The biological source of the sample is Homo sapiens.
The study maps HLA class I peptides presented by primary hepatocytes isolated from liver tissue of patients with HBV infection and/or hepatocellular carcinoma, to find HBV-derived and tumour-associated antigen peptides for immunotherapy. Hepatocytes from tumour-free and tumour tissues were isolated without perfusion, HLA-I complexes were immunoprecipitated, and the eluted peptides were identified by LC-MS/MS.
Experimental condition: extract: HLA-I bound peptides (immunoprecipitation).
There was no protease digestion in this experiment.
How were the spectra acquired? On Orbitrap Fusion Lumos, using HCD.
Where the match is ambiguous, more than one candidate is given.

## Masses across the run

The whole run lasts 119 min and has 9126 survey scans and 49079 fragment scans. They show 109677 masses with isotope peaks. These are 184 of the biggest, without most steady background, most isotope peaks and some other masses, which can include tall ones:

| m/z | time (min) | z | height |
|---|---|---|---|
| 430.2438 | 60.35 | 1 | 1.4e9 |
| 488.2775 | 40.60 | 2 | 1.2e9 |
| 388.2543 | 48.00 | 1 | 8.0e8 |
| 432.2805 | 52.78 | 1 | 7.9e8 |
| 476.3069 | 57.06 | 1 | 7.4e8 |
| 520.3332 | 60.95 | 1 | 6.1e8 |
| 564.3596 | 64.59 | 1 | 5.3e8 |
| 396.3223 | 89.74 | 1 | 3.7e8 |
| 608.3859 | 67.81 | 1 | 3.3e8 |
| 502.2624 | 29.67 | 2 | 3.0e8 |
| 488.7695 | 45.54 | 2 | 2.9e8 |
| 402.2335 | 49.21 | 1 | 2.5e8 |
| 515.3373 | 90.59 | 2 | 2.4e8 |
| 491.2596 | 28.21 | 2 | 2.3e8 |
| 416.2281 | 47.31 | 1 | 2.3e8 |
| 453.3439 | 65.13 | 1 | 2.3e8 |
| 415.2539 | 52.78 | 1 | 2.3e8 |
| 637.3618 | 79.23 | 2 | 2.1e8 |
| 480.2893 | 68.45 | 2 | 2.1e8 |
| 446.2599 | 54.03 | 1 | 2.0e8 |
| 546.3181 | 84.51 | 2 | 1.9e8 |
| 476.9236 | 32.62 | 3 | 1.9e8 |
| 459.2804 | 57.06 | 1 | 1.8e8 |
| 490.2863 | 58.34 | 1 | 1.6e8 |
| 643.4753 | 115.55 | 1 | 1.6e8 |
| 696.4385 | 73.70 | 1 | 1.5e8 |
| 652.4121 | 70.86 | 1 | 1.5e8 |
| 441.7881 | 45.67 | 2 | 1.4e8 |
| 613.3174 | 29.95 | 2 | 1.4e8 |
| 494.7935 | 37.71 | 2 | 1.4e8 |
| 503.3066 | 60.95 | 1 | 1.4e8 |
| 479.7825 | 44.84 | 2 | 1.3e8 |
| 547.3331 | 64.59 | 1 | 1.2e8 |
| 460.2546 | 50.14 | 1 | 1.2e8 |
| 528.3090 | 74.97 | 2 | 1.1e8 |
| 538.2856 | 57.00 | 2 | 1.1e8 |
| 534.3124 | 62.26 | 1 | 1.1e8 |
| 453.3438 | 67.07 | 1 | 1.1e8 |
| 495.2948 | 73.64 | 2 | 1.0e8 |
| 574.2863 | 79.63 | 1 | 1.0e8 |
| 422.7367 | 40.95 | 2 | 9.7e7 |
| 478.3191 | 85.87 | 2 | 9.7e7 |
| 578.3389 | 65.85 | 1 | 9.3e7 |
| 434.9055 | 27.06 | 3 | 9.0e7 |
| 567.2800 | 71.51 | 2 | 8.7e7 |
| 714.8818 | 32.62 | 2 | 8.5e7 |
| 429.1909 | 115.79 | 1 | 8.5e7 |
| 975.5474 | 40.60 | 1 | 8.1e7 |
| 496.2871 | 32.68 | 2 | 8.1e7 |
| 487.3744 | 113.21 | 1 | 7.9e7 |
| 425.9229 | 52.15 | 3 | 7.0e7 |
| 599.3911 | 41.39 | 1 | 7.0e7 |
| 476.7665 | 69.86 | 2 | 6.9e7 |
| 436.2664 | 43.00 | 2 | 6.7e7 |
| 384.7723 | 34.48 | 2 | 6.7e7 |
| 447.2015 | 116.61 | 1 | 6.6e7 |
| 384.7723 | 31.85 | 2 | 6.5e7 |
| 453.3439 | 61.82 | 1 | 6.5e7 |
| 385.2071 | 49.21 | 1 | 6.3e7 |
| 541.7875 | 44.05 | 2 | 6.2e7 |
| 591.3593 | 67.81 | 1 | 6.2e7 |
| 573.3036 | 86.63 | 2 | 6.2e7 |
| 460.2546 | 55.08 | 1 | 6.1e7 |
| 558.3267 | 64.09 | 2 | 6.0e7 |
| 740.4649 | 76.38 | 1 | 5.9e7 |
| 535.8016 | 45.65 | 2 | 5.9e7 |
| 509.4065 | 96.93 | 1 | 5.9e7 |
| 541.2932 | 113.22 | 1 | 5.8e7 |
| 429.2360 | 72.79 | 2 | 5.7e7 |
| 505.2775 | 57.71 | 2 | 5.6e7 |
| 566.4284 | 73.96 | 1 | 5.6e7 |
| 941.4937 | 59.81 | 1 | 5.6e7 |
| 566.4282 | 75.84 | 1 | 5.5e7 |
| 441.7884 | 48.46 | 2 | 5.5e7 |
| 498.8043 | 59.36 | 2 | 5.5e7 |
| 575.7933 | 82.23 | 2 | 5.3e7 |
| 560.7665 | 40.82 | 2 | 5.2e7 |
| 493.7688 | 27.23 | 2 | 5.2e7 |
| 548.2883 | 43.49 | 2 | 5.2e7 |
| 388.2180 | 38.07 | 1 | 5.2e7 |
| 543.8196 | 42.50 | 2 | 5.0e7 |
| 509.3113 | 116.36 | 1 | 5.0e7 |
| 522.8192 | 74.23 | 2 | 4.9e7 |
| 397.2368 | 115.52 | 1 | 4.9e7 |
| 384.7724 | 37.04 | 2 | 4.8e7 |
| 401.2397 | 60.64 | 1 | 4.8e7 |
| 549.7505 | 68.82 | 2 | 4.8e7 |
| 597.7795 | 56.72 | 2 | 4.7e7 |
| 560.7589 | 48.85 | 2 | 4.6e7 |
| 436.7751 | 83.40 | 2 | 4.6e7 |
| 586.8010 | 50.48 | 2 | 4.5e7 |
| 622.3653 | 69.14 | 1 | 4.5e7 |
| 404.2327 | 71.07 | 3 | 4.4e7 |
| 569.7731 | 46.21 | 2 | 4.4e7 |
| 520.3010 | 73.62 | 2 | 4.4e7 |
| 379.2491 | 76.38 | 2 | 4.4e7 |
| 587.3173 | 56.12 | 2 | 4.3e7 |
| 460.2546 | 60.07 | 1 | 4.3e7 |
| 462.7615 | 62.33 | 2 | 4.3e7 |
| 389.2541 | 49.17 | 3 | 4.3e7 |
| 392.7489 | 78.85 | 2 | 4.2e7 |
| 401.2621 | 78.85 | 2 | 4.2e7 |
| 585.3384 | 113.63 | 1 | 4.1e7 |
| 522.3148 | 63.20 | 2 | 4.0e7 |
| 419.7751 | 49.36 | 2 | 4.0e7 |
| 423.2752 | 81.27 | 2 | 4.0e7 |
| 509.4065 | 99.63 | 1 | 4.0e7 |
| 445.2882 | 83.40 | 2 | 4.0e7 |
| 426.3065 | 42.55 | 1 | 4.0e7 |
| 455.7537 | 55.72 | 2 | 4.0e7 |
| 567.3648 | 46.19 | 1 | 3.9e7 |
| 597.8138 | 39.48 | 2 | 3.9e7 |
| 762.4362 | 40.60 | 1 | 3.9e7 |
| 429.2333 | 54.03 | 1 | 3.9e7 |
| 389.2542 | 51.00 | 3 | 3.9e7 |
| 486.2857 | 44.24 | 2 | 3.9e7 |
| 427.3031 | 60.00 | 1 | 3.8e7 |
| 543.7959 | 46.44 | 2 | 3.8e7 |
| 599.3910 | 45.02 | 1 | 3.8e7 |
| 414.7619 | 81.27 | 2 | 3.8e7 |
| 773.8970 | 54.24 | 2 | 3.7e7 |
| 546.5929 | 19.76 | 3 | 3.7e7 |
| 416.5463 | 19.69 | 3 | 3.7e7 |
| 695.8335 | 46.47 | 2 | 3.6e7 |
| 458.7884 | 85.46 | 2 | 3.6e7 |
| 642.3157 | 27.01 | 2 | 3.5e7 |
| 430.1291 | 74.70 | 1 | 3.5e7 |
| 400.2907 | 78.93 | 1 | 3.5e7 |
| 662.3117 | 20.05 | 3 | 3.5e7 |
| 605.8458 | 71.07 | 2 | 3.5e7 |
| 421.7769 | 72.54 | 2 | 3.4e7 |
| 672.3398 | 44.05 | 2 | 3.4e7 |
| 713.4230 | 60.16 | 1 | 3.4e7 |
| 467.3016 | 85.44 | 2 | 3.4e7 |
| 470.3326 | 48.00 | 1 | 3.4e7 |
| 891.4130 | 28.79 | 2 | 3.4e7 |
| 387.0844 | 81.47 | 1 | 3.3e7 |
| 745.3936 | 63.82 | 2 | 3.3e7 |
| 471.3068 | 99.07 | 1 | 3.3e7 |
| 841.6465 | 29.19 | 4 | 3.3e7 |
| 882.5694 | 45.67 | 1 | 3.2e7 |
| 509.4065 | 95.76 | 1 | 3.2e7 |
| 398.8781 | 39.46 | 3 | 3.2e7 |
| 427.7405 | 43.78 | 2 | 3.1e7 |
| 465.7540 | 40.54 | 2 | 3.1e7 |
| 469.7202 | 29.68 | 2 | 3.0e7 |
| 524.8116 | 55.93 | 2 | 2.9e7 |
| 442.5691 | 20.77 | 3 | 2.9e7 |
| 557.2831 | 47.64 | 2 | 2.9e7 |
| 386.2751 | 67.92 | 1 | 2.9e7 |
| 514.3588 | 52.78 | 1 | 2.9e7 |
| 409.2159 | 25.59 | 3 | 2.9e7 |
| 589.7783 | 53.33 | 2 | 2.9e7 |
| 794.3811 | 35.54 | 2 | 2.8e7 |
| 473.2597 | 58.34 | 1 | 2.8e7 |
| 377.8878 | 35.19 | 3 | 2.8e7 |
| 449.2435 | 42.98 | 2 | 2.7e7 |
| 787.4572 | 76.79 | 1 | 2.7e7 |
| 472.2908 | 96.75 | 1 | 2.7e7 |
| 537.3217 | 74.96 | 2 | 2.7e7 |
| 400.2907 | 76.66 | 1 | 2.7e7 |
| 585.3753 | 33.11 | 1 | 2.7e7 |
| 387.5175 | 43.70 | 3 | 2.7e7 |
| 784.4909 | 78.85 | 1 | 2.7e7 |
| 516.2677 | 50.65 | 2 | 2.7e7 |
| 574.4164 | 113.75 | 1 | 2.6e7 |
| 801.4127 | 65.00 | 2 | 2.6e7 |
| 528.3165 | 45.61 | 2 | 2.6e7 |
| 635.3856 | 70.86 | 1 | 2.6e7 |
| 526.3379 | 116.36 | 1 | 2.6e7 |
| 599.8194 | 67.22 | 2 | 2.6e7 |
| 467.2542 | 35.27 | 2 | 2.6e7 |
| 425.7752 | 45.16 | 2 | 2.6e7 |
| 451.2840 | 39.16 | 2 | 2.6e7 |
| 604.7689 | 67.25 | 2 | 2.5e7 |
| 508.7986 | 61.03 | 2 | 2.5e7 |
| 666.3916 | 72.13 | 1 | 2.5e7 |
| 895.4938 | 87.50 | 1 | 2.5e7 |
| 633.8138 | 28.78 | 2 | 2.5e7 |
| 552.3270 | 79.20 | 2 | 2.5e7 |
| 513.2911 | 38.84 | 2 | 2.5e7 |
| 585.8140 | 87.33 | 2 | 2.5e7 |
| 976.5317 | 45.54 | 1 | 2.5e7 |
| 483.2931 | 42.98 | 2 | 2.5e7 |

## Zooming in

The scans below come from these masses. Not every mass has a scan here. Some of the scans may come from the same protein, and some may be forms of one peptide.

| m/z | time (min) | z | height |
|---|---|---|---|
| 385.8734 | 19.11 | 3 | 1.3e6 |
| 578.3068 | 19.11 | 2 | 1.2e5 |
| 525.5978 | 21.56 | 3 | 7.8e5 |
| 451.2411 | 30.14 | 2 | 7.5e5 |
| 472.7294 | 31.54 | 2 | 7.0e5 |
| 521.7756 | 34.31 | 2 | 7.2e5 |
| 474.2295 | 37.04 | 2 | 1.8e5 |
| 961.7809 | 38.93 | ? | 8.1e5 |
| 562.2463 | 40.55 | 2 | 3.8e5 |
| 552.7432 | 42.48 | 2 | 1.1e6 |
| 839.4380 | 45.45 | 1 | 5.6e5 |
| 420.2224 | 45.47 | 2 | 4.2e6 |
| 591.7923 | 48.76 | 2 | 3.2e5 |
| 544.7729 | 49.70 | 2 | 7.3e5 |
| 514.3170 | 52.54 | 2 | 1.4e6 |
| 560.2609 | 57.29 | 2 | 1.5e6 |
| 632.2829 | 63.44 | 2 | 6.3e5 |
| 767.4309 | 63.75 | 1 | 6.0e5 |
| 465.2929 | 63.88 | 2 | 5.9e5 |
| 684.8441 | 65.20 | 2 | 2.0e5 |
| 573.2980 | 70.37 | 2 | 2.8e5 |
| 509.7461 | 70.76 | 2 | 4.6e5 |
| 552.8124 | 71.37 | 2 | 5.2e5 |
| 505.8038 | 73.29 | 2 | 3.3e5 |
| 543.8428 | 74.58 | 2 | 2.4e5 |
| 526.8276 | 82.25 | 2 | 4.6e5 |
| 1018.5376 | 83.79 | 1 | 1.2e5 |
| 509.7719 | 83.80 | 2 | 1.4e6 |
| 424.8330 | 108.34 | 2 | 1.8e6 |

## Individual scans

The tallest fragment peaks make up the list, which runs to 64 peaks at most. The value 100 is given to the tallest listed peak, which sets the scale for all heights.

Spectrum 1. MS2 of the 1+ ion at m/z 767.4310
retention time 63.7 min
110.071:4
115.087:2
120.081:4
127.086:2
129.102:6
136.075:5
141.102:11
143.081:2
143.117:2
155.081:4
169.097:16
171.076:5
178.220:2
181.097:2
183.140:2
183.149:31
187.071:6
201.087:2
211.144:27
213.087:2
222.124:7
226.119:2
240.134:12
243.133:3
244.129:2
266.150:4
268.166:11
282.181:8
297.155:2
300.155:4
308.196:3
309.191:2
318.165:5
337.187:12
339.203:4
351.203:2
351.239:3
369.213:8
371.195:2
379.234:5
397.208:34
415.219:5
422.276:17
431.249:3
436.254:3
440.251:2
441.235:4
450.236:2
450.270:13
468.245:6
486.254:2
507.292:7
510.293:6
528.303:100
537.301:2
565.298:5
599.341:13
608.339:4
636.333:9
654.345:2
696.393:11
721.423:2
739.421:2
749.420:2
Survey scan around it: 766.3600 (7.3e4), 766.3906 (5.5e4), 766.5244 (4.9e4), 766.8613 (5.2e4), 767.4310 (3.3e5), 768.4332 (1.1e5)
Identified fragments: 318.165 y3 +GEL, 431.249 y4 +I, 528.303 y5 +P, 599.341 y6 +A, 696.393 y7 +P, 169.097 b2 +AP, 240.134 b3 +A, 337.187 b4 +P, 450.270 b5 +I, 507.292 b6 +G, 636.333 b7 +E, 243.133 y2-H2O, 300.155 y3-H2O, 510.293 y5-H2O, 141.102 a2, 309.191 a4, 422.276 a5, 608.339 a7, 749.420 prec-H2O, 183.149 internal-PI-CO, 187.071 internal-GE, 211.144 internal-PI, 266.150 internal-PAP, 268.166 internal-PIG, 282.181 internal-API, 339.203 internal-APIG, 379.234 internal-PAPI, 397.208 internal-PIGE, 436.254 internal-PAPIG, 565.298 internal-PAPIGE
Peptide: APAPIGEL, probability 99%
From: Putative protein-lysine deacylase ABHD14B (ABHD14B, Q96IU4)

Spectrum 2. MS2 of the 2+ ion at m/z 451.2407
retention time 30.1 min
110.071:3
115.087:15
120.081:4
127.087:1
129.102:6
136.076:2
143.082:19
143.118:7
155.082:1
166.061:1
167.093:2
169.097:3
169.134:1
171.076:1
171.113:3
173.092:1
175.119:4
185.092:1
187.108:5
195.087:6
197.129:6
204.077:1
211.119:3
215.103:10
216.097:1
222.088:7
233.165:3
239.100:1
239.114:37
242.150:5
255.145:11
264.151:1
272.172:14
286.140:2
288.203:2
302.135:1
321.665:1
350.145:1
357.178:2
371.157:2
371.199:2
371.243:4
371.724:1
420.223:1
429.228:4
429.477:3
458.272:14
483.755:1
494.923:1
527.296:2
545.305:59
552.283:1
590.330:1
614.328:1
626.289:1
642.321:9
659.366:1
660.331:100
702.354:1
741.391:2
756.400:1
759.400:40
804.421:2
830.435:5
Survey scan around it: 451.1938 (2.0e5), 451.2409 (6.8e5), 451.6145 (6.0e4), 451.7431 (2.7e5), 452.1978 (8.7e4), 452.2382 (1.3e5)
Identified fragments: 175.119 y1 +R, 272.172 y2 +P, 371.243 y3 +V, 458.272 y4 +S, 545.305 y5 +S, 660.331 y6 +D, 759.400 y7 +V, 830.435 y8 +A, 143.082 b2 +AA, 242.150 b3 +V, 357.178 b4 +D, 255.145 y2-NH3, 527.296 y5-H2O, 264.151 y5-H2O++, 642.321 y6-H2O, 321.665 y6-H2O++, 741.391 y7-H2O, 371.199 y7-H2O++, 115.087 a2, 143.118 internal-AV-CO, 169.097 internal-SV-H2O, 169.134 internal-VP-CO, 171.113 internal-AV, 187.108 internal-SV, 197.129 internal-VP, 215.103 internal-VD, 286.140 internal-AVD, 302.135 internal-VDS
Peptide: AAVDSSVPR, probability 99%
From: Myeloid differentiation primary response protein MyD88 (MYD88, Q99836)

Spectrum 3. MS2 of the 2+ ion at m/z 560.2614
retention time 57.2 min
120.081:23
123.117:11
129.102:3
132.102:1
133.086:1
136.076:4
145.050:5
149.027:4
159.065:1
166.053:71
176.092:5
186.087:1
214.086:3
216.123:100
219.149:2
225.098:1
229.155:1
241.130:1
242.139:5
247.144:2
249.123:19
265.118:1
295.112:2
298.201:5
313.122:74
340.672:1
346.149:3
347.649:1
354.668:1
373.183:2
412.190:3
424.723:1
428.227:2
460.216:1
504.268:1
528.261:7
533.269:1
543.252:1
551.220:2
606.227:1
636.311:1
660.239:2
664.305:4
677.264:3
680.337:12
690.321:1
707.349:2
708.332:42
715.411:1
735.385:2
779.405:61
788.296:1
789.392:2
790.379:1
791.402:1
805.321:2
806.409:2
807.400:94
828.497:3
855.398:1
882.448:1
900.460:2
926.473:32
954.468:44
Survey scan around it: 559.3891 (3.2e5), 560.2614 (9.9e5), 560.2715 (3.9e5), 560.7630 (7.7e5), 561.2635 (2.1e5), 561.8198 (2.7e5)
Identified fragments: 166.053 y1 +M[Oxidation], 313.122 y2 +F, 412.190 y3 +V, 373.183 b3 +TRD, 460.216 b4 +S, 708.332 b6 +TF, 354.668 b6++, 807.400 b7 +V, 954.468 b8 +F, 249.123 y2-CH4SO, 295.112 y2-H2O, 241.130 b2-NH3, 543.252 b5-H2O, 690.321 b6-H2O, 789.392 b7-H2O, 790.379 b7-NH3, 680.337 a6, 779.405 a7, 926.473 a8, 528.261 prec-CH4SO++, 219.149 internal-FV-CO, 247.144 internal-FV, 120.081 imm F
Peptide: TRDSTFVFM[Oxidation], probability 99%
From: F-box only protein 11 (FBXO11, Q86XK2)

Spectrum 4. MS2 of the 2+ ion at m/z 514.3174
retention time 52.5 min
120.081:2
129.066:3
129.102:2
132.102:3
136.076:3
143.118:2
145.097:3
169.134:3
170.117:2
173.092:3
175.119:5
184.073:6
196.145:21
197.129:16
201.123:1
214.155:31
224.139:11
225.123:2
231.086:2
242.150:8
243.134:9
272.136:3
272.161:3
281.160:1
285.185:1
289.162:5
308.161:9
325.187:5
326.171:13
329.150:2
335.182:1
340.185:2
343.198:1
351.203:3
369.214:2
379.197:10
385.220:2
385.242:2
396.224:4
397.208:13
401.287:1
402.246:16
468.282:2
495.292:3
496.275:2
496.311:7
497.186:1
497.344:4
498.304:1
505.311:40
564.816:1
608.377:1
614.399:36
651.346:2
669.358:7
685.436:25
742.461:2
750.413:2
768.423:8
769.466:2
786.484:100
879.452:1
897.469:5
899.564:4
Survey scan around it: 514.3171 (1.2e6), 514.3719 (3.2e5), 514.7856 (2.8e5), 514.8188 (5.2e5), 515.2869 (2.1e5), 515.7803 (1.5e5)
Identified fragments: 175.119 y1 +R, 289.162 y2 +N, 402.246 y3 +L, 614.399 y5 +VI, 685.436 y6 +A, 786.484 y7 +T, 899.564 y8 +I, 242.150 b2 +QI, 343.198 b3 +T, 272.136 y2-NH3, 385.220 y3-NH3, 498.304 y4-NH3, 224.139 b2-H2O, 225.123 b2-NH3, 325.187 b3-H2O, 326.171 b3-NH3, 396.224 b4-H2O, 397.208 b4-NH3, 495.292 b5-H2O, 496.275 b5-NH3, 608.377 b6-H2O, 214.155 a2, 505.311 prec-H2O++, 145.097 internal-TA-CO, 173.092 internal-TA, 272.161 internal-TAV, 385.242 internal-ITAV
Peptide: QITAVILNR, probability 50% or QITAVIINR, probability 50%
From: Anion exchange protein 4 (SLC4A9, Q96Q91) (or a close relative)

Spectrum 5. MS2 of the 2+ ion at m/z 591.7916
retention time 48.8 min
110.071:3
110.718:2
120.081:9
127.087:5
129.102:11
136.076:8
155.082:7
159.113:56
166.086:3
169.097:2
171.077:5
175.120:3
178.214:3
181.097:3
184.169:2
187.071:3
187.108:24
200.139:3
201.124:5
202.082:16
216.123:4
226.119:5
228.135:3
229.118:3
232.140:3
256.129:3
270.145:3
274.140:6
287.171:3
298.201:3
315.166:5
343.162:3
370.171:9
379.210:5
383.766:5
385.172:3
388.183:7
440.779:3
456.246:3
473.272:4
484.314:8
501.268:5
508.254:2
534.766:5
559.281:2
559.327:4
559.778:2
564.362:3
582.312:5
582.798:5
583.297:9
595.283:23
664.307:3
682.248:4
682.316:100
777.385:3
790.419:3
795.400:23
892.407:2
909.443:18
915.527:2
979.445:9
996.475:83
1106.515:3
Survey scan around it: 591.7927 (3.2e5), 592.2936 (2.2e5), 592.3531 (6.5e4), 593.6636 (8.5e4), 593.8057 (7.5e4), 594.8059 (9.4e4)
Identified fragments: 175.120 y1 +R, 232.140 y2 +G, 379.210 y3 +F, 508.254 y4 +E, 595.283 y5 +S, 682.316 y6 +S, 795.400 y7 +I, 909.443 y8 +N, 996.475 y9 +S, 187.108 b2 +SV, 274.140 b3 +S, 388.183 b4 +N, 501.268 b5 +I, 664.307 y6-H2O, 777.385 y7-H2O, 979.445 y9-NH3, 169.097 b2-H2O, 256.129 b3-H2O, 370.171 b4-H2O, 159.113 a2, 473.272 a5, 200.139 internal-NI-CO, 201.124 internal-IS, 202.082 internal-SN, 228.135 internal-NI, 315.166 internal-SNI, 120.081 imm F
Peptide: SVSNISSEFGR, probability 99%
From: Lipid transferase CIDEB (CIDEB, Q9UHD4)

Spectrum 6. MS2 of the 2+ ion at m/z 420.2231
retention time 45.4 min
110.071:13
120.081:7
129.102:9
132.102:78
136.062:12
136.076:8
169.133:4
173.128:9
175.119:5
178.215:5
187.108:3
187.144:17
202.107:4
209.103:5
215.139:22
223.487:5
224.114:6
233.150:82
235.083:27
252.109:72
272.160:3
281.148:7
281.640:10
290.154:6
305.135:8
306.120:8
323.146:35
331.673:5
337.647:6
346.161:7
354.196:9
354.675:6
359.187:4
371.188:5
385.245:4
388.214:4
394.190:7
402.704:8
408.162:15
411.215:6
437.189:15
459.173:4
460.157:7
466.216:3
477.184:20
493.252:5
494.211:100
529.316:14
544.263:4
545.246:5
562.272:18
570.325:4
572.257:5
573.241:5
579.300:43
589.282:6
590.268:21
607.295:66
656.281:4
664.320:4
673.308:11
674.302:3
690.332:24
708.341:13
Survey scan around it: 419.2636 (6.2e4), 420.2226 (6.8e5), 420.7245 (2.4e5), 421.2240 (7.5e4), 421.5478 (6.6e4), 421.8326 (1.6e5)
Identified fragments: 132.102 y1 +L, 233.150 y2 +T, 252.109 b2 +NH, 323.146 b3 +A, 437.189 b4 +N, 494.211 b5 +G, 607.295 b6 +L, 708.341 b7 +T, 354.675 b7++, 215.139 y2-H2O, 385.245 y4-H2O, 570.325 y6-H2O, 354.196 y7-H2O++, 235.083 b2-NH3, 305.135 b3-H2O, 306.120 b3-NH3, 477.184 b5-NH3, 589.282 b6-H2O, 590.268 b6-NH3, 690.332 b7-H2O, 346.161 b7-NH3++, 224.114 a2, 466.216 a5, 579.300 a6, 411.215 prec-H2O++, 209.103 internal-HA, 272.160 internal-GLT, 110.071 imm H
Peptide: NHANGLTL, probability 99%
From: Serine/threonine-protein phosphatase 2A catalytic subunit alpha isoform (PPP2CA, P67775) (or a close relative)

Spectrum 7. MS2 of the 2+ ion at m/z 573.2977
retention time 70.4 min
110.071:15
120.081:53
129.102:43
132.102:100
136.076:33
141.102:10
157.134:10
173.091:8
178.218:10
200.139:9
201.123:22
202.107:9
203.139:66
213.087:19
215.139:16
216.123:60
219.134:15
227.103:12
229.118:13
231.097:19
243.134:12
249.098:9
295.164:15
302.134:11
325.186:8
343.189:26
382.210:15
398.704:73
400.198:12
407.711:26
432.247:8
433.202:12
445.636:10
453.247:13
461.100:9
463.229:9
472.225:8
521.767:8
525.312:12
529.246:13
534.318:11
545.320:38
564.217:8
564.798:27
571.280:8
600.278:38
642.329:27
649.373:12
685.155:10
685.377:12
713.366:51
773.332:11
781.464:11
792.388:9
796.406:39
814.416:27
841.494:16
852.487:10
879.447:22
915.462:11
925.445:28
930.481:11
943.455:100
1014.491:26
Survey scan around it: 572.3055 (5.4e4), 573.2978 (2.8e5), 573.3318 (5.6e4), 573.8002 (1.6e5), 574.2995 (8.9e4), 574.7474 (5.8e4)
Identified fragments: 132.102 y1 +L, 203.139 y2 +A, 325.186 b4, 453.247 b5 +Q, 600.278 b6 +M[Oxidation], 713.366 b7 +I, 814.416 b8 +T, 943.455 b9 +E, 1014.491 b10 +A, 796.406 b8-H2O, 925.445 b9-H2O, 141.102 a2, 915.462 a9, 302.134 internal-TEA, 382.210 internal-PGVQ, 529.246 internal-PGVQM[Oxidation], 642.329 internal-PGVQM[Oxidation]I
Peptide: APGVQM[Oxidation]ITEAL, probability 99%
From: Mediator of RNA polymerase II transcription subunit 15 (MED15, Q96RN5)

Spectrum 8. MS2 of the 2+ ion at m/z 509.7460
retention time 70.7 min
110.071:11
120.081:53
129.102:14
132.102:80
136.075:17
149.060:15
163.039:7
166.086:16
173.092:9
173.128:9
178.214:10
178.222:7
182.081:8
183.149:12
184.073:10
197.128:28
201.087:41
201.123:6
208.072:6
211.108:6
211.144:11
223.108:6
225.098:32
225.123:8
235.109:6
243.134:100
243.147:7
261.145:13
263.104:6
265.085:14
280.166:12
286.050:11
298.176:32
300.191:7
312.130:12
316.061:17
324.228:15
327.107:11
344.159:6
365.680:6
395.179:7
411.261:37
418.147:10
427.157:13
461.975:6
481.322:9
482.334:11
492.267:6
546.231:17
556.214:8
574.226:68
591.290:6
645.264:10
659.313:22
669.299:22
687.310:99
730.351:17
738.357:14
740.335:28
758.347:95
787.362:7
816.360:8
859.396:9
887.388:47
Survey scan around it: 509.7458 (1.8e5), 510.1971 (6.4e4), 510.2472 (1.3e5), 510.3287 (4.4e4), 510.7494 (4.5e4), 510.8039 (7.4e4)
Identified fragments: 132.102 y1 +L, 261.145 y2 +E, 225.098 b2 +SH, 312.130 b3 +S, 427.157 b4 +D, 574.226 b5 +F, 687.310 b6 +L, 344.159 b6++, 758.347 b7 +A, 887.388 b8 +E, 243.134 y2-H2O, 556.214 b5-H2O, 669.299 b6-H2O, 740.335 b7-H2O, 546.231 a5, 659.313 a6, 730.351 a7, 859.396 a8, 173.092 internal-AE-CO, 201.087 internal-AE, 235.109 internal-DF-CO, 263.104 internal-DF, 110.071 imm H, 120.081 imm F
Peptide: SHSDFLAEL, probability 99%
From: Integrin alpha-M (ITGAM, P11215)

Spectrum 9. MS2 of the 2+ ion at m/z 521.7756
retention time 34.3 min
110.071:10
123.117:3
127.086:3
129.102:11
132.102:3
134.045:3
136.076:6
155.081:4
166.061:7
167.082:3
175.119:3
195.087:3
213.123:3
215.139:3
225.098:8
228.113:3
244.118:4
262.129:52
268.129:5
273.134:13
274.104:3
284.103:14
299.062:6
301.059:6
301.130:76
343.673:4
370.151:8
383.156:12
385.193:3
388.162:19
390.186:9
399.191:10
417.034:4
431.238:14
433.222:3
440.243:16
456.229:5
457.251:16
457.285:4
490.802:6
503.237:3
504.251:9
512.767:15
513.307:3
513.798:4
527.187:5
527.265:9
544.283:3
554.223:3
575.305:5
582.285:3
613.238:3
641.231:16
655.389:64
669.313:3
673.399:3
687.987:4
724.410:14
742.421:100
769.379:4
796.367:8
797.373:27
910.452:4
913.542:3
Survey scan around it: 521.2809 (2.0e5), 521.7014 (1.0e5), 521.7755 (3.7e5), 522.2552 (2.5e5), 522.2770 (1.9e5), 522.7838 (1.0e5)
Identified fragments: 132.102 y1 +L, 655.389 y6, 742.421 y7 +S, 440.243 y8++ +H, 301.130 b2 +YH, 388.162 b3 +S, 456.229 b8++, 724.410 y7-H2O, 431.238 y8-H2O++, 370.151 b3-H2O, 273.134 a2, 512.767 prec-H2O++, 127.086 internal-PG-CO, 155.081 internal-PG, 225.098 internal-HS, 110.071 imm H, 136.076 imm Y
Peptide: YHSPGRNVL, probability 99%
From: Sterol regulatory element-binding protein 1 (SREBF1, P36956)

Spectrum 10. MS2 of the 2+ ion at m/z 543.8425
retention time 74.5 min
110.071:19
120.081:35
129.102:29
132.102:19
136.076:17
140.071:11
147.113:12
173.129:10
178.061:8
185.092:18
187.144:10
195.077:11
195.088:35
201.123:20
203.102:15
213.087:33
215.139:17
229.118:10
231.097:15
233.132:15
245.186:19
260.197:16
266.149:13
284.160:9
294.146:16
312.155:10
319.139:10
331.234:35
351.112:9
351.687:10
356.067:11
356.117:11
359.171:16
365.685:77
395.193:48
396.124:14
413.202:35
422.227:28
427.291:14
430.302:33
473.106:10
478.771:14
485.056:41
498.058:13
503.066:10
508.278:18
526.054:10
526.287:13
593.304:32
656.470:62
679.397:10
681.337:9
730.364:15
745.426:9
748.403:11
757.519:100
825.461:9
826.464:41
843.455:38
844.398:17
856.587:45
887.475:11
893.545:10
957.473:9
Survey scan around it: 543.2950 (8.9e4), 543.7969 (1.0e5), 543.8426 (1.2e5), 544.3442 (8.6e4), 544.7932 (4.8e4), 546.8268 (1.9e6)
Identified fragments: 147.113 y1 +K, 260.197 y2 +L, 331.234 y3 +A, 430.302 y4 +V, 656.470 y6 +LL, 757.519 y7 +T, 856.587 y8 +V, 231.097 b2 +ET, 129.102 y1-H2O, 213.087 b2-H2O, 312.155 b3-H2O, 413.202 b4-H2O, 526.287 b5-H2O, 203.102 a2, 427.291 internal-VTLL
Peptide: ETVTLLVALK, probability 99%
From: Serine/threonine-protein phosphatase 2A catalytic subunit alpha isoform (PPP2CA, P67775) (or a close relative)

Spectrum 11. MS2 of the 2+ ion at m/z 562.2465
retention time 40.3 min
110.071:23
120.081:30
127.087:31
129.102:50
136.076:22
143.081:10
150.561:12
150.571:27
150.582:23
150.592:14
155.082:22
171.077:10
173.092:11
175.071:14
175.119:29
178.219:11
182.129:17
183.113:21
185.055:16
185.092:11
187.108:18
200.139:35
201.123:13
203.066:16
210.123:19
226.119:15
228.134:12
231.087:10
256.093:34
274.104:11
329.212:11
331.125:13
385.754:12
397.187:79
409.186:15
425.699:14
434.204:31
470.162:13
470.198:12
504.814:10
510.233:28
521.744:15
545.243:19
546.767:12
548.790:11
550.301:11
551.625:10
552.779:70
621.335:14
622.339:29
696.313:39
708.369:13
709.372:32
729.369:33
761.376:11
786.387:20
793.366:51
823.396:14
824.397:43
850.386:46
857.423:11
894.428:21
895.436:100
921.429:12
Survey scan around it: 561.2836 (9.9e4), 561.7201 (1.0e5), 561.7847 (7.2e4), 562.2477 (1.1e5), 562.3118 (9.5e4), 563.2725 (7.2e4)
Identified fragments: 175.119 y1 +R, 409.186 y3 +M[Oxidation]S, 510.233 y4 +T, 696.313 y5 +W, 793.366 y6 +P, 397.187 y6++, 850.386 y7 +G, 425.699 y7++, 921.429 y8 +A, 203.066 b2 +DS, 274.104 b3 +A, 331.125 b4 +G, 729.369 y6-CH4SO, 786.387 y7-CH4SO, 857.423 y8-CH4SO, 185.055 b2-H2O, 256.093 b3-H2O, 175.071 a2, 226.119 internal-AGP
Peptide: DSAGPWTM[Oxidation]SR, probability 99%
From: Lysosomal alpha-mannosidase (MAN2B1, O00754)

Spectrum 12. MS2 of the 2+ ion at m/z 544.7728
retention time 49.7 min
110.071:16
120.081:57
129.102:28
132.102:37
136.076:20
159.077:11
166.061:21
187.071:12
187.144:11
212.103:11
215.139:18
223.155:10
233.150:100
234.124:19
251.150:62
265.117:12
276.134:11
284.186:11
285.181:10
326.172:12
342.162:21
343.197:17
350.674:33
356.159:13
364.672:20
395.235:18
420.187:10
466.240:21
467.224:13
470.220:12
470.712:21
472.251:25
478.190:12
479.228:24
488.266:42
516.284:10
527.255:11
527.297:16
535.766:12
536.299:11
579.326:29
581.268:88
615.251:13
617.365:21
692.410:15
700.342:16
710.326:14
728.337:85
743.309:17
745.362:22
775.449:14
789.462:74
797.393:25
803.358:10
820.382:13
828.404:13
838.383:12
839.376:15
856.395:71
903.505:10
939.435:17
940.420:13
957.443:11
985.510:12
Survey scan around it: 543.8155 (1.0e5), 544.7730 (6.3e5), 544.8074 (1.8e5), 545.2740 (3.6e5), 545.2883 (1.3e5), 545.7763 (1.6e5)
Identified fragments: 132.102 y1 +L, 233.150 y2 +T, 251.150 b2 +IH, 467.224 b4 +SE, 581.268 b5 +N, 728.337 b6 +F, 364.672 b6++, 856.395 b7 +Q, 957.443 b8 +T, 479.228 b8++, 215.139 y2-H2O, 343.197 y3-H2O, 820.382 y7-H2O, 710.326 b6-H2O, 356.159 b6-NH3++, 839.376 b7-NH3, 420.187 b7-NH3++, 939.435 b8-H2O, 940.420 b8-NH3, 470.220 b8-H2O++, 470.712 b8-NH3++, 223.155 a2, 700.342 a6, 828.404 a7, 535.766 prec-H2O++, 276.134 internal-FQ, 478.190 internal-SENF, 110.071 imm H, 120.081 imm F
Peptide: IHSENFQTL, probability 99%
From: Heterogeneous nuclear ribonucleoprotein Q (SYNCRIP, O60506)

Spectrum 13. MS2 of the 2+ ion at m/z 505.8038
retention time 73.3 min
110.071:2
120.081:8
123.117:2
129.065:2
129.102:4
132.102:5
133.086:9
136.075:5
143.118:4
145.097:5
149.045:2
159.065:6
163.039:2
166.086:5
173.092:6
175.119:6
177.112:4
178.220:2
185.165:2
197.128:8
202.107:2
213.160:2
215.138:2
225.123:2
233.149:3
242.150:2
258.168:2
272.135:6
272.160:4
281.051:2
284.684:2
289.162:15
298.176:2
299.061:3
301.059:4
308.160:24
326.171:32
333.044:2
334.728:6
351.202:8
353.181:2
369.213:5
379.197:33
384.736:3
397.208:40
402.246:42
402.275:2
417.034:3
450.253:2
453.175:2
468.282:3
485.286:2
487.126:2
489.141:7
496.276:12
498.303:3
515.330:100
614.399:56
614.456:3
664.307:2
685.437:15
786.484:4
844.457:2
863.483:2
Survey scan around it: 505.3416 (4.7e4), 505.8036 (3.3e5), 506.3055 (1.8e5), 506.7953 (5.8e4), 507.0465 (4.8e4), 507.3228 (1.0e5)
Identified fragments: 175.119 y1 +R, 289.162 y2 +N, 402.246 y3 +L, 515.330 y4 +I, 258.168 y4++, 614.399 y5 +V, 685.437 y6 +A, 786.484 y7 +T, 225.123 b2 +[Gln->pyro-Glu]-QI, 326.171 b3 +T, 397.208 b4 +A, 496.276 b5 +V, 272.135 y2-NH3, 498.303 y4-NH3, 384.736 y7-H2O++, 308.160 b3-H2O, 379.197 b4-H2O, 197.128 a2, 298.176 a3, 369.213 a4, 468.282 a5, 145.097 internal-TA-CO, 173.092 internal-TA, 185.165 internal-VI-CO, 213.160 internal-VI, 215.138 internal-IT, 272.160 internal-TAV
Peptide: [Gln->pyro-Glu]-QITAVILNR, probability 50% or [Gln->pyro-Glu]-QITAVIINR, probability 50%
From: Anion exchange protein 4 (SLC4A9, Q96Q91) (or a close relative)

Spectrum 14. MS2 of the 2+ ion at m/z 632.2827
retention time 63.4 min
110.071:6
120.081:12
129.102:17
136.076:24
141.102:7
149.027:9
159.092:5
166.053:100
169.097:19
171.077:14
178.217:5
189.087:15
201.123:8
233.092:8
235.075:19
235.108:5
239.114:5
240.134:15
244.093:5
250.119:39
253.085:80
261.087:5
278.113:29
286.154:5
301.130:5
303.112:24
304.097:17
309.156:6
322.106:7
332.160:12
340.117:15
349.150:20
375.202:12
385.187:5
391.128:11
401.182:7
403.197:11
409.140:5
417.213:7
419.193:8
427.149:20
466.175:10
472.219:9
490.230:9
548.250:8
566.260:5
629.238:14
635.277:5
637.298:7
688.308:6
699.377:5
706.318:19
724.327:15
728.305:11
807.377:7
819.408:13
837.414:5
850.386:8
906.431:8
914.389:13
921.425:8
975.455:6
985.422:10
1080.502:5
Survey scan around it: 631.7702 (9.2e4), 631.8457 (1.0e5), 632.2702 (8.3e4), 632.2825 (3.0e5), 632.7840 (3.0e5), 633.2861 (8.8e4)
Identified fragments: 166.053 y1 +M[Oxidation], 253.085 y2 +S, 340.117 y3 +S, 427.149 y4 +S, 169.097 b2 +AP, 240.134 b3 +A, 403.197 b4 +Y, 490.230 b5 +S, 637.298 b6 +F, 724.327 b7 +S, 837.414 b8 +I, 189.087 y2-CH4SO, 235.075 y2-H2O, 322.106 y3-H2O, 409.140 y4-H2O, 385.187 b4-H2O, 472.219 b5-H2O, 706.318 b7-H2O, 819.408 b8-H2O, 906.431 b9-H2O, 1080.502 b11-H2O, 141.102 a2, 375.202 a4, 201.123 internal-SI, 235.108 internal-AY, 332.160 internal-PAY, 419.193 internal-PAYS, 566.260 internal-PAYSF, 120.081 imm F, 136.076 imm Y
Peptide: APAYSFSISSSM[Oxidation], probability 99%
From: Sterol regulatory element-binding protein 1 (SREBF1, P36956)
Looks chimeric with: NYAWVYYHM[Oxidation], 2+, precursor 631.77. Ions: 278.113 b2, 303.112 y2, 349.150 b3, 466.175 y3, 629.238 y4, 728.305 y5, 914.389 y6, 985.422 y7

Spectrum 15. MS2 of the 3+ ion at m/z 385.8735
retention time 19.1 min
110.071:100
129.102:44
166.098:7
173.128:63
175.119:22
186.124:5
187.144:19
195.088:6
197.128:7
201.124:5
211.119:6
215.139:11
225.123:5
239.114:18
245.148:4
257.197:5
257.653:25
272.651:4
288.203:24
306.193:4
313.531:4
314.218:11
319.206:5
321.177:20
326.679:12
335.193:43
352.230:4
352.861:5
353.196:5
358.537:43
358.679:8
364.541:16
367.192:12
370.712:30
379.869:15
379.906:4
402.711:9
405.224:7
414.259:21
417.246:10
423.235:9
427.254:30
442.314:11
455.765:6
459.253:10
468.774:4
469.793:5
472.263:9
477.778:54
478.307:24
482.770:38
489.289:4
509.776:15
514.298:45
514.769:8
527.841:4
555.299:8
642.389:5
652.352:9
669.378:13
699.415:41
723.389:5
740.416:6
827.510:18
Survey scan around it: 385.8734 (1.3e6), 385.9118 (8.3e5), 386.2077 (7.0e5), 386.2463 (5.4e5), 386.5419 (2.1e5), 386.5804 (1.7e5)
Identified fragments: 175.119 y1 +R, 489.289 y4 +GTR, 245.148 y4++, 367.192 y6++ +PM[Oxidation], 402.711 y7++ +A, 459.253 y8++ +I, 509.776 y9++ +T, 239.114 b2 +HT, 423.235 b4 +IA, 414.259 y3-H2O, 472.263 y4-NH3, 669.378 y6-CH4SO, 335.193 y6-CH4SO++, 358.679 y6-NH3++, 740.416 y7-CH4SO, 370.712 y7-CH4SO++, 427.254 y8-CH4SO++, 477.778 y9-CH4SO++, 405.224 b4-H2O, 211.119 a2, 364.541 prec-CH4SO+++, 379.869 prec-H2O+++, 110.071 imm H
Peptide: HTIAPM[Oxidation]GTRR, probability 99%
From: Kelch-like protein 20 (KLHL20, Q9Y2M5)
Looks chimeric with: TVKKGKPELR, 3+, precursor 385.91. Ions: 201.124 b2, 288.203 y2, 417.246 y3, 514.298 y4, 642.389 y5, 699.415 y6, 827.510 y7

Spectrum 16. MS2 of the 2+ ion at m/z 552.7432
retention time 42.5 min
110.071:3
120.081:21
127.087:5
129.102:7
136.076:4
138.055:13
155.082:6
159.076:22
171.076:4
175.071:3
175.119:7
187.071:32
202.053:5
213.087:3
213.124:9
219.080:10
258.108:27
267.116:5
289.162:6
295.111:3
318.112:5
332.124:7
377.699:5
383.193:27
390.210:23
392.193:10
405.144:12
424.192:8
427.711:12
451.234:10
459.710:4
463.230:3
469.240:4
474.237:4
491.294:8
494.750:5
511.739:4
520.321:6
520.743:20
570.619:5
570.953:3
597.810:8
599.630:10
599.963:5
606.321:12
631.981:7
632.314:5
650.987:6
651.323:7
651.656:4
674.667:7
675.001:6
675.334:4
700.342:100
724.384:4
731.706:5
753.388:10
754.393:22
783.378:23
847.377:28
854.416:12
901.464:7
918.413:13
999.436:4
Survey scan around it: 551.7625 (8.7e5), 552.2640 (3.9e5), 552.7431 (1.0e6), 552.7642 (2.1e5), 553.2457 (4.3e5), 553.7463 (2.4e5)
Identified fragments: 175.119 y1 +R, 289.162 y2 +N, 390.210 y3 +T, 700.342 y5 +FY, 847.377 y6 +M[Oxidation], 424.192 y6++, 918.413 y7 +A, 459.710 y7++, 187.071 b2 +DA, 258.108 b3 +A, 405.144 b4 +M[Oxidation], 783.378 y6-CH4SO, 392.193 y6-CH4SO++, 854.416 y7-CH4SO, 427.711 y7-CH4SO++, 159.076 a2, 520.743 prec-CH4SO++, 219.080 internal-AM[Oxidation], 267.116 internal-M[Oxidation]F-CO, 295.111 internal-M[Oxidation]F, 120.081 imm F, 136.076 imm Y
Peptide: DAAM[Oxidation]FYTNR, probability 99%
From: Adenylyl cyclase-associated protein 1 (CAP1, Q01518)

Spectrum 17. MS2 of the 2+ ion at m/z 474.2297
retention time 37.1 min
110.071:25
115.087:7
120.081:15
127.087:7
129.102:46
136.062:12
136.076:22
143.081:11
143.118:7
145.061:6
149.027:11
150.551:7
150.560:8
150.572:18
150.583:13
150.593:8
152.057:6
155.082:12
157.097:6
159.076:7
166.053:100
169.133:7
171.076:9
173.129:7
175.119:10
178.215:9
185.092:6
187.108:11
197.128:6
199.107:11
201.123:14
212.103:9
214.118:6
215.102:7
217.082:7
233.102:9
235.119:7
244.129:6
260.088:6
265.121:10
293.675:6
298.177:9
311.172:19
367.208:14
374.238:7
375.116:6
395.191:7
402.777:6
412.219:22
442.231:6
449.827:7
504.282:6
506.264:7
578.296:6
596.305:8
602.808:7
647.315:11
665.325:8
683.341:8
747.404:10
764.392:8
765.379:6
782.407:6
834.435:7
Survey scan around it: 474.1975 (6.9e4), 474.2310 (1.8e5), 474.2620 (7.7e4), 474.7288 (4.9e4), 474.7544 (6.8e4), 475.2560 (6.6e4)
Identified fragments: 166.053 y1 +M[Oxidation], 265.121 y2 +V, 199.107 b2 +TP, 298.177 b3 +V, 412.219 b4 +N, 596.305 b6 +PS, 683.341 b7 +S, 782.407 b8 +V, 201.123 y2-CH4SO, 395.191 b4-NH3, 578.296 b6-H2O, 665.325 b7-H2O, 764.392 b8-H2O, 765.379 b8-NH3, 442.231 prec-CH4SO++, 311.172 internal-PVN
Peptide: TPVNPSSVM[Oxidation], probability 99%
From: Mediator of RNA polymerase II transcription subunit 15 (MED15, Q96RN5)

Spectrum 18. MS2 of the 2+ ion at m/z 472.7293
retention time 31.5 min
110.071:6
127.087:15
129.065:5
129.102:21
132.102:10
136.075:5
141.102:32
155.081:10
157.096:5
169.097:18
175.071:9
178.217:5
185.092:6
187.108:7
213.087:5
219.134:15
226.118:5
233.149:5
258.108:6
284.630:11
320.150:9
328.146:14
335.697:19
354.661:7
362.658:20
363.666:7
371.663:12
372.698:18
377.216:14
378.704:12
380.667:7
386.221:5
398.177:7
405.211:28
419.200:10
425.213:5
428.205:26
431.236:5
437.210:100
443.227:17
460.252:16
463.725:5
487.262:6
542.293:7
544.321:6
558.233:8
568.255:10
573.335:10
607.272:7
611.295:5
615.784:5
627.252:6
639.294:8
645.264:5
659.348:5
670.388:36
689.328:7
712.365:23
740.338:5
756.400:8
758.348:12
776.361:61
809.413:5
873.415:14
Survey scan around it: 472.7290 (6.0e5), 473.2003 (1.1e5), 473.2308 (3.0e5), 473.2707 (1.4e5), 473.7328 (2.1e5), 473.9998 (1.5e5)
Identified fragments: 132.102 y1 +L, 219.134 y2 +S, 443.227 y4 +HS, 542.293 y5 +V, 689.328 y6 +M[Oxidation], 776.361 y7 +S, 873.415 y8 +P, 437.210 y8++, 169.097 b2 +AP, 639.294 b6, 320.150 b6++, 363.666 b7++ +S, 425.213 y4-H2O, 712.365 y7-CH4SO, 758.348 y7-H2O, 809.413 y8-CH4SO, 405.211 y8-CH4SO++, 428.205 y8-H2O++, 354.661 b7-H2O++, 398.177 b8-H2O++, 141.102 a2, 611.295 a6, 463.725 prec-H2O++, 157.096 internal-PS-CO, 175.071 internal-SS, 185.092 internal-PS, 568.255 internal-PSM[Oxidation]VH, 110.071 imm H
Peptide: APSM[Oxidation]VHSSL, probability 99%
From: Nuclear factor interleukin-3-regulated protein (NFIL3, Q16649)
Looks chimeric with: STPDLAANR, 2+, precursor 472.74. Ions: 431.236 y4, 544.321 y5, 659.348 y6, 756.400 y7

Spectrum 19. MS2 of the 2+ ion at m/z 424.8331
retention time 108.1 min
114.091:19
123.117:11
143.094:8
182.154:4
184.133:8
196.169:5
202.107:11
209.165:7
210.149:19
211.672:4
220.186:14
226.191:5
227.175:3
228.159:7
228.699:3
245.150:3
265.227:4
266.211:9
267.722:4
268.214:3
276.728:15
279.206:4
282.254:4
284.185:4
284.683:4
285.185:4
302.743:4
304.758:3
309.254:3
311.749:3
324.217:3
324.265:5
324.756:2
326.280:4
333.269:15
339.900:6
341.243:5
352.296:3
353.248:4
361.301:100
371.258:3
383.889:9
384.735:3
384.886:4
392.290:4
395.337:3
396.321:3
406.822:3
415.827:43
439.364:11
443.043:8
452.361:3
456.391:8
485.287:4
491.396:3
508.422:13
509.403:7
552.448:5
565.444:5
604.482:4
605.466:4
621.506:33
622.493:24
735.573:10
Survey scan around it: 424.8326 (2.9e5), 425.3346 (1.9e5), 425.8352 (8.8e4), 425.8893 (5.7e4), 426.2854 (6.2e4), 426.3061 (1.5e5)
Identified fragments: none
Peptide: no reliable match

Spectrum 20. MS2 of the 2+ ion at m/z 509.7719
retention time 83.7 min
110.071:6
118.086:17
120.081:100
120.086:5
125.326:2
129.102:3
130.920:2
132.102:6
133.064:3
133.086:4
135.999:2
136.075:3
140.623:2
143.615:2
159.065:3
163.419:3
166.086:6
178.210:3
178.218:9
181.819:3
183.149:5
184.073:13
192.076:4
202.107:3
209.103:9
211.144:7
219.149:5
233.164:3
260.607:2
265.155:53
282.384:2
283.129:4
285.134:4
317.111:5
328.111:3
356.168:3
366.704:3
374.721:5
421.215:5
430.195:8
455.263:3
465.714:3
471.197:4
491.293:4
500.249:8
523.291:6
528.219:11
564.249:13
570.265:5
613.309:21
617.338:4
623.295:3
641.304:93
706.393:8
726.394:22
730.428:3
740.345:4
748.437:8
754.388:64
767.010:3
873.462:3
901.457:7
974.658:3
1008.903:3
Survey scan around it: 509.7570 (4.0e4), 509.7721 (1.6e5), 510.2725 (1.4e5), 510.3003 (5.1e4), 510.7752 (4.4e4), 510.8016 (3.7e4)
Identified fragments: 118.086 y1 +V, 265.155 y2 +F, 209.103 b2 +AH, 356.168 b3 +F, 471.197 b4 +D, 528.219 b5 +G, 641.304 b6 +L, 754.388 b7 +I, 901.457 b8 +F, 623.295 b6-H2O, 613.309 a6, 726.394 a7, 873.462 a8, 285.134 internal-HF, 110.071 imm H, 120.081 imm F
Peptide: AHFDGLIFV, probability 99%
From: F-box only protein 11 (FBXO11, Q86XK2)

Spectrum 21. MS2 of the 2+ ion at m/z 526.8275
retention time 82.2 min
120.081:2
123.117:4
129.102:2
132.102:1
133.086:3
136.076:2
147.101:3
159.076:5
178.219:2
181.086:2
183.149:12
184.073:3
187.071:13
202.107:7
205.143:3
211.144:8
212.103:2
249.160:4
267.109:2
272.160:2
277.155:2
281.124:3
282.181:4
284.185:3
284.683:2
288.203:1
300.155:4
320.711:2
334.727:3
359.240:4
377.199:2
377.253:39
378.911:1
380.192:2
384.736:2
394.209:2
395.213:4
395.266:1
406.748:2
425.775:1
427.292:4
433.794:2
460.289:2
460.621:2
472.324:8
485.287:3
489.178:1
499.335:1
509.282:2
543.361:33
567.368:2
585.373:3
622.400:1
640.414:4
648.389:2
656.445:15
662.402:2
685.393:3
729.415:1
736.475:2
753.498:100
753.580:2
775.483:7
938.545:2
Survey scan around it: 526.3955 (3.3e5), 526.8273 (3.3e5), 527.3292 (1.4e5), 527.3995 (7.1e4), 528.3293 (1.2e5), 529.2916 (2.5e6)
Identified fragments: 132.102 y1 +L, 288.203 y2 +R, 359.240 y3 +A, 472.324 y4 +I, 543.361 y5 +A, 656.445 y6 +L, 753.498 y7 +P, 377.253 y7++, 433.794 y8++ +I, 187.071 b2 +DA, 300.155 b3 +I, 736.475 y7-NH3, 159.076 a2, 272.160 a3, 183.149 internal-IP-CO, 211.144 internal-IP, 282.181 internal-AIP, 395.266 internal-AIPL, 622.400 internal-PLAIAR
Peptide: DAIPLAIARL, probability 99%
From: Capping protein-inhibiting regulator of actin dynamics (CRACD, Q6ZU35)

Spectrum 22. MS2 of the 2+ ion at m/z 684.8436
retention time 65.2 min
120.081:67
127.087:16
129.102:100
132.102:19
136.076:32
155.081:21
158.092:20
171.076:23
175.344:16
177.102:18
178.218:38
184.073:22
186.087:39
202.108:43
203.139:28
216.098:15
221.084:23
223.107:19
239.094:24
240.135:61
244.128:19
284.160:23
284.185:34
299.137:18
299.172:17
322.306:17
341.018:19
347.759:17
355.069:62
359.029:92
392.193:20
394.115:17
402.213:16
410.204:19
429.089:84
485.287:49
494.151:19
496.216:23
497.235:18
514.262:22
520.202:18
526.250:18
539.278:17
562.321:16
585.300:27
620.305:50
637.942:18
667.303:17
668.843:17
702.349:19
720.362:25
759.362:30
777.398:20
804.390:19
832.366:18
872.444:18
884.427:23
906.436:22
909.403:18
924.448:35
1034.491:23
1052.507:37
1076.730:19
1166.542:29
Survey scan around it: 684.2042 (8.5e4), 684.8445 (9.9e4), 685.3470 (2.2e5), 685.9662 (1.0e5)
Identified fragments: none
Peptide: unassigned

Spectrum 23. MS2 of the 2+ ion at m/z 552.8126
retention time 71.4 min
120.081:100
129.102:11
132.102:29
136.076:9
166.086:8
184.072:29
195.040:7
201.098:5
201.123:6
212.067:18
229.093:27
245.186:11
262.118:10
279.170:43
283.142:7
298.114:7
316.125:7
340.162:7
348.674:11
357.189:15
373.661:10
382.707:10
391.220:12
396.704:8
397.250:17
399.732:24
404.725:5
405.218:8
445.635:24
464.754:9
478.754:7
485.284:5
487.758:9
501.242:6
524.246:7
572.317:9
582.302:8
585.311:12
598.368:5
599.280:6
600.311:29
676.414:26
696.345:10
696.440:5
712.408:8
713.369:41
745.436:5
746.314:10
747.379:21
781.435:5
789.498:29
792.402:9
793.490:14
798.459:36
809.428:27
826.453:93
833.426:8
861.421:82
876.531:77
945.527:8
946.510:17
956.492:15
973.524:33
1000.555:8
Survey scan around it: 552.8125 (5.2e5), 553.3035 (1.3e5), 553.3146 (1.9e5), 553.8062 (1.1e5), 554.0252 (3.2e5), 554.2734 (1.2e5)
Identified fragments: 132.102 y1 +L, 279.170 y2 +F, 676.414 y5 +RQL, 789.498 y6 +I, 876.531 y7 +S, 229.093 b2 +NN, 316.125 b3 +S, 585.311 b5 +IR, 713.369 b6 +Q, 357.189 b6++, 826.453 b7 +L, 973.524 b8 +F, 212.067 b2-NH3, 298.114 b3-H2O, 696.345 b6-NH3, 348.674 b6-NH3++, 809.428 b7-NH3, 404.725 b7-H2O++, 405.218 b7-NH3++, 956.492 b8-NH3, 478.754 b8-NH3++, 201.098 a2, 798.459 a7, 945.527 a8, 201.123 internal-SI, 485.284 internal-SIRQ, 120.081 imm F
Peptide: NNSIRQLFL, probability 99%
From: Dedicator of cytokinesis protein 5 (DOCK5, Q9H7D0)
Looks chimeric with: ERSQVFNIL, 2+, precursor 553.30. Ions: 245.186 y2, 501.242 b4, 600.311 b5, 747.379 b6, 861.421 b7

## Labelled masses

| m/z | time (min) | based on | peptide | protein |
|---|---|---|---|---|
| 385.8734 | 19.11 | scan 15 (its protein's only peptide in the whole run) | HTIAPM[Oxidation]GTRR | KLHL20 (rests on one peptide) |
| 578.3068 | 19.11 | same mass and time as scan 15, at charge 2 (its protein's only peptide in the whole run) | HTIAPM[Oxidation]GTRR | KLHL20 (rests on one peptide) |
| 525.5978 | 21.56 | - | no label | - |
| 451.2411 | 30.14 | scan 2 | AAVDSSVPR | MYD88 |
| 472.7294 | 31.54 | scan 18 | APSM[Oxidation]VHSSL | NFIL3 |
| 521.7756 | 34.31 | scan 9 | YHSPGRNVL | SREBF1 |
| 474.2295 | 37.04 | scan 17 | TPVNPSSVM[Oxidation] | MED15 |
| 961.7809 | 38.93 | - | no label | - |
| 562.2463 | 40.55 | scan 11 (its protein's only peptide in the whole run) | DSAGPWTM[Oxidation]SR | MAN2B1 (rests on one peptide) |
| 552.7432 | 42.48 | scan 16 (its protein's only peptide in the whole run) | DAAM[Oxidation]FYTNR | CAP1 (rests on one peptide) |
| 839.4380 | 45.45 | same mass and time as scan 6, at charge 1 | NHANGLTL | PPP2CA (or a close relative) |
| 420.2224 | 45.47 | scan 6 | NHANGLTL | PPP2CA (or a close relative) |
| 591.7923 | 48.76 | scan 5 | SVSNISSEFGR | CIDEB |
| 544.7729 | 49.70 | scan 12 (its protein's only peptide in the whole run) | IHSENFQTL | SYNCRIP (rests on one peptide) |
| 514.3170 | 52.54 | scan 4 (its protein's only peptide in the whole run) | QITAVILNR (I or L uncertain) | SLC4A9 (or a close relative) (rests on one peptide) |
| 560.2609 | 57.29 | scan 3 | TRDSTFVFM[Oxidation] | FBXO11 |
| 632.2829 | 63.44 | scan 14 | APAYSFSISSSM[Oxidation] | SREBF1 |
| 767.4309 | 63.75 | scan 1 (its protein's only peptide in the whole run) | APAPIGEL | ABHD14B (rests on one peptide) |
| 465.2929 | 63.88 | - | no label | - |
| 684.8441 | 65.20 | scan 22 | no label | - |
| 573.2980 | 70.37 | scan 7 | APGVQM[Oxidation]ITEAL | MED15 |
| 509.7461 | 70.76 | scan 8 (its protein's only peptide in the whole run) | SHSDFLAEL | ITGAM (rests on one peptide) |
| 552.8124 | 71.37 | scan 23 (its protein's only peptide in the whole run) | NNSIRQLFL | DOCK5 (rests on one peptide) |
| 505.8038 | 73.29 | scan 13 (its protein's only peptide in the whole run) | [Gln->pyro-Glu]-QITAVILNR (I or L uncertain) | SLC4A9 (or a close relative) (rests on one peptide) |
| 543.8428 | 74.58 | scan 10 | ETVTLLVALK | PPP2CA (or a close relative) |
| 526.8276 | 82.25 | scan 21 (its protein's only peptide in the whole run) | DAIPLAIARL | CRACD (rests on one peptide) |
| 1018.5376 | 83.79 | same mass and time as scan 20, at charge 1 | AHFDGLIFV | FBXO11 |
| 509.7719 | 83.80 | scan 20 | AHFDGLIFV | FBXO11 |
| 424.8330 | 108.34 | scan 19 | no label | - |

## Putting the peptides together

- Scans 3 and 20: 2 peptides of F-box only protein 11 (FBXO11, Q86XK2). These scans cover residues 282-290 and 325-333 of its 927 residues.
- Scans 6 and 10: 2 peptides of Serine/threonine-protein phosphatase 2A catalytic subunit alpha isoform (PPP2CA, P67775). These scans cover residues 95-104 and 229-236 of its 309 residues. Each could also come from a close relative.
- Scans 7 and 17: 2 peptides of Mediator of RNA polymerase II transcription subunit 15 (MED15, Q96RN5). These scans cover residues 380-390 and 511-519 of its 788 residues.
- Scans 9 and 14: 2 peptides of Sterol regulatory element-binding protein 1 (SREBF1, P36956). These scans cover residues 522-530 and 852-863 of its 1147 residues.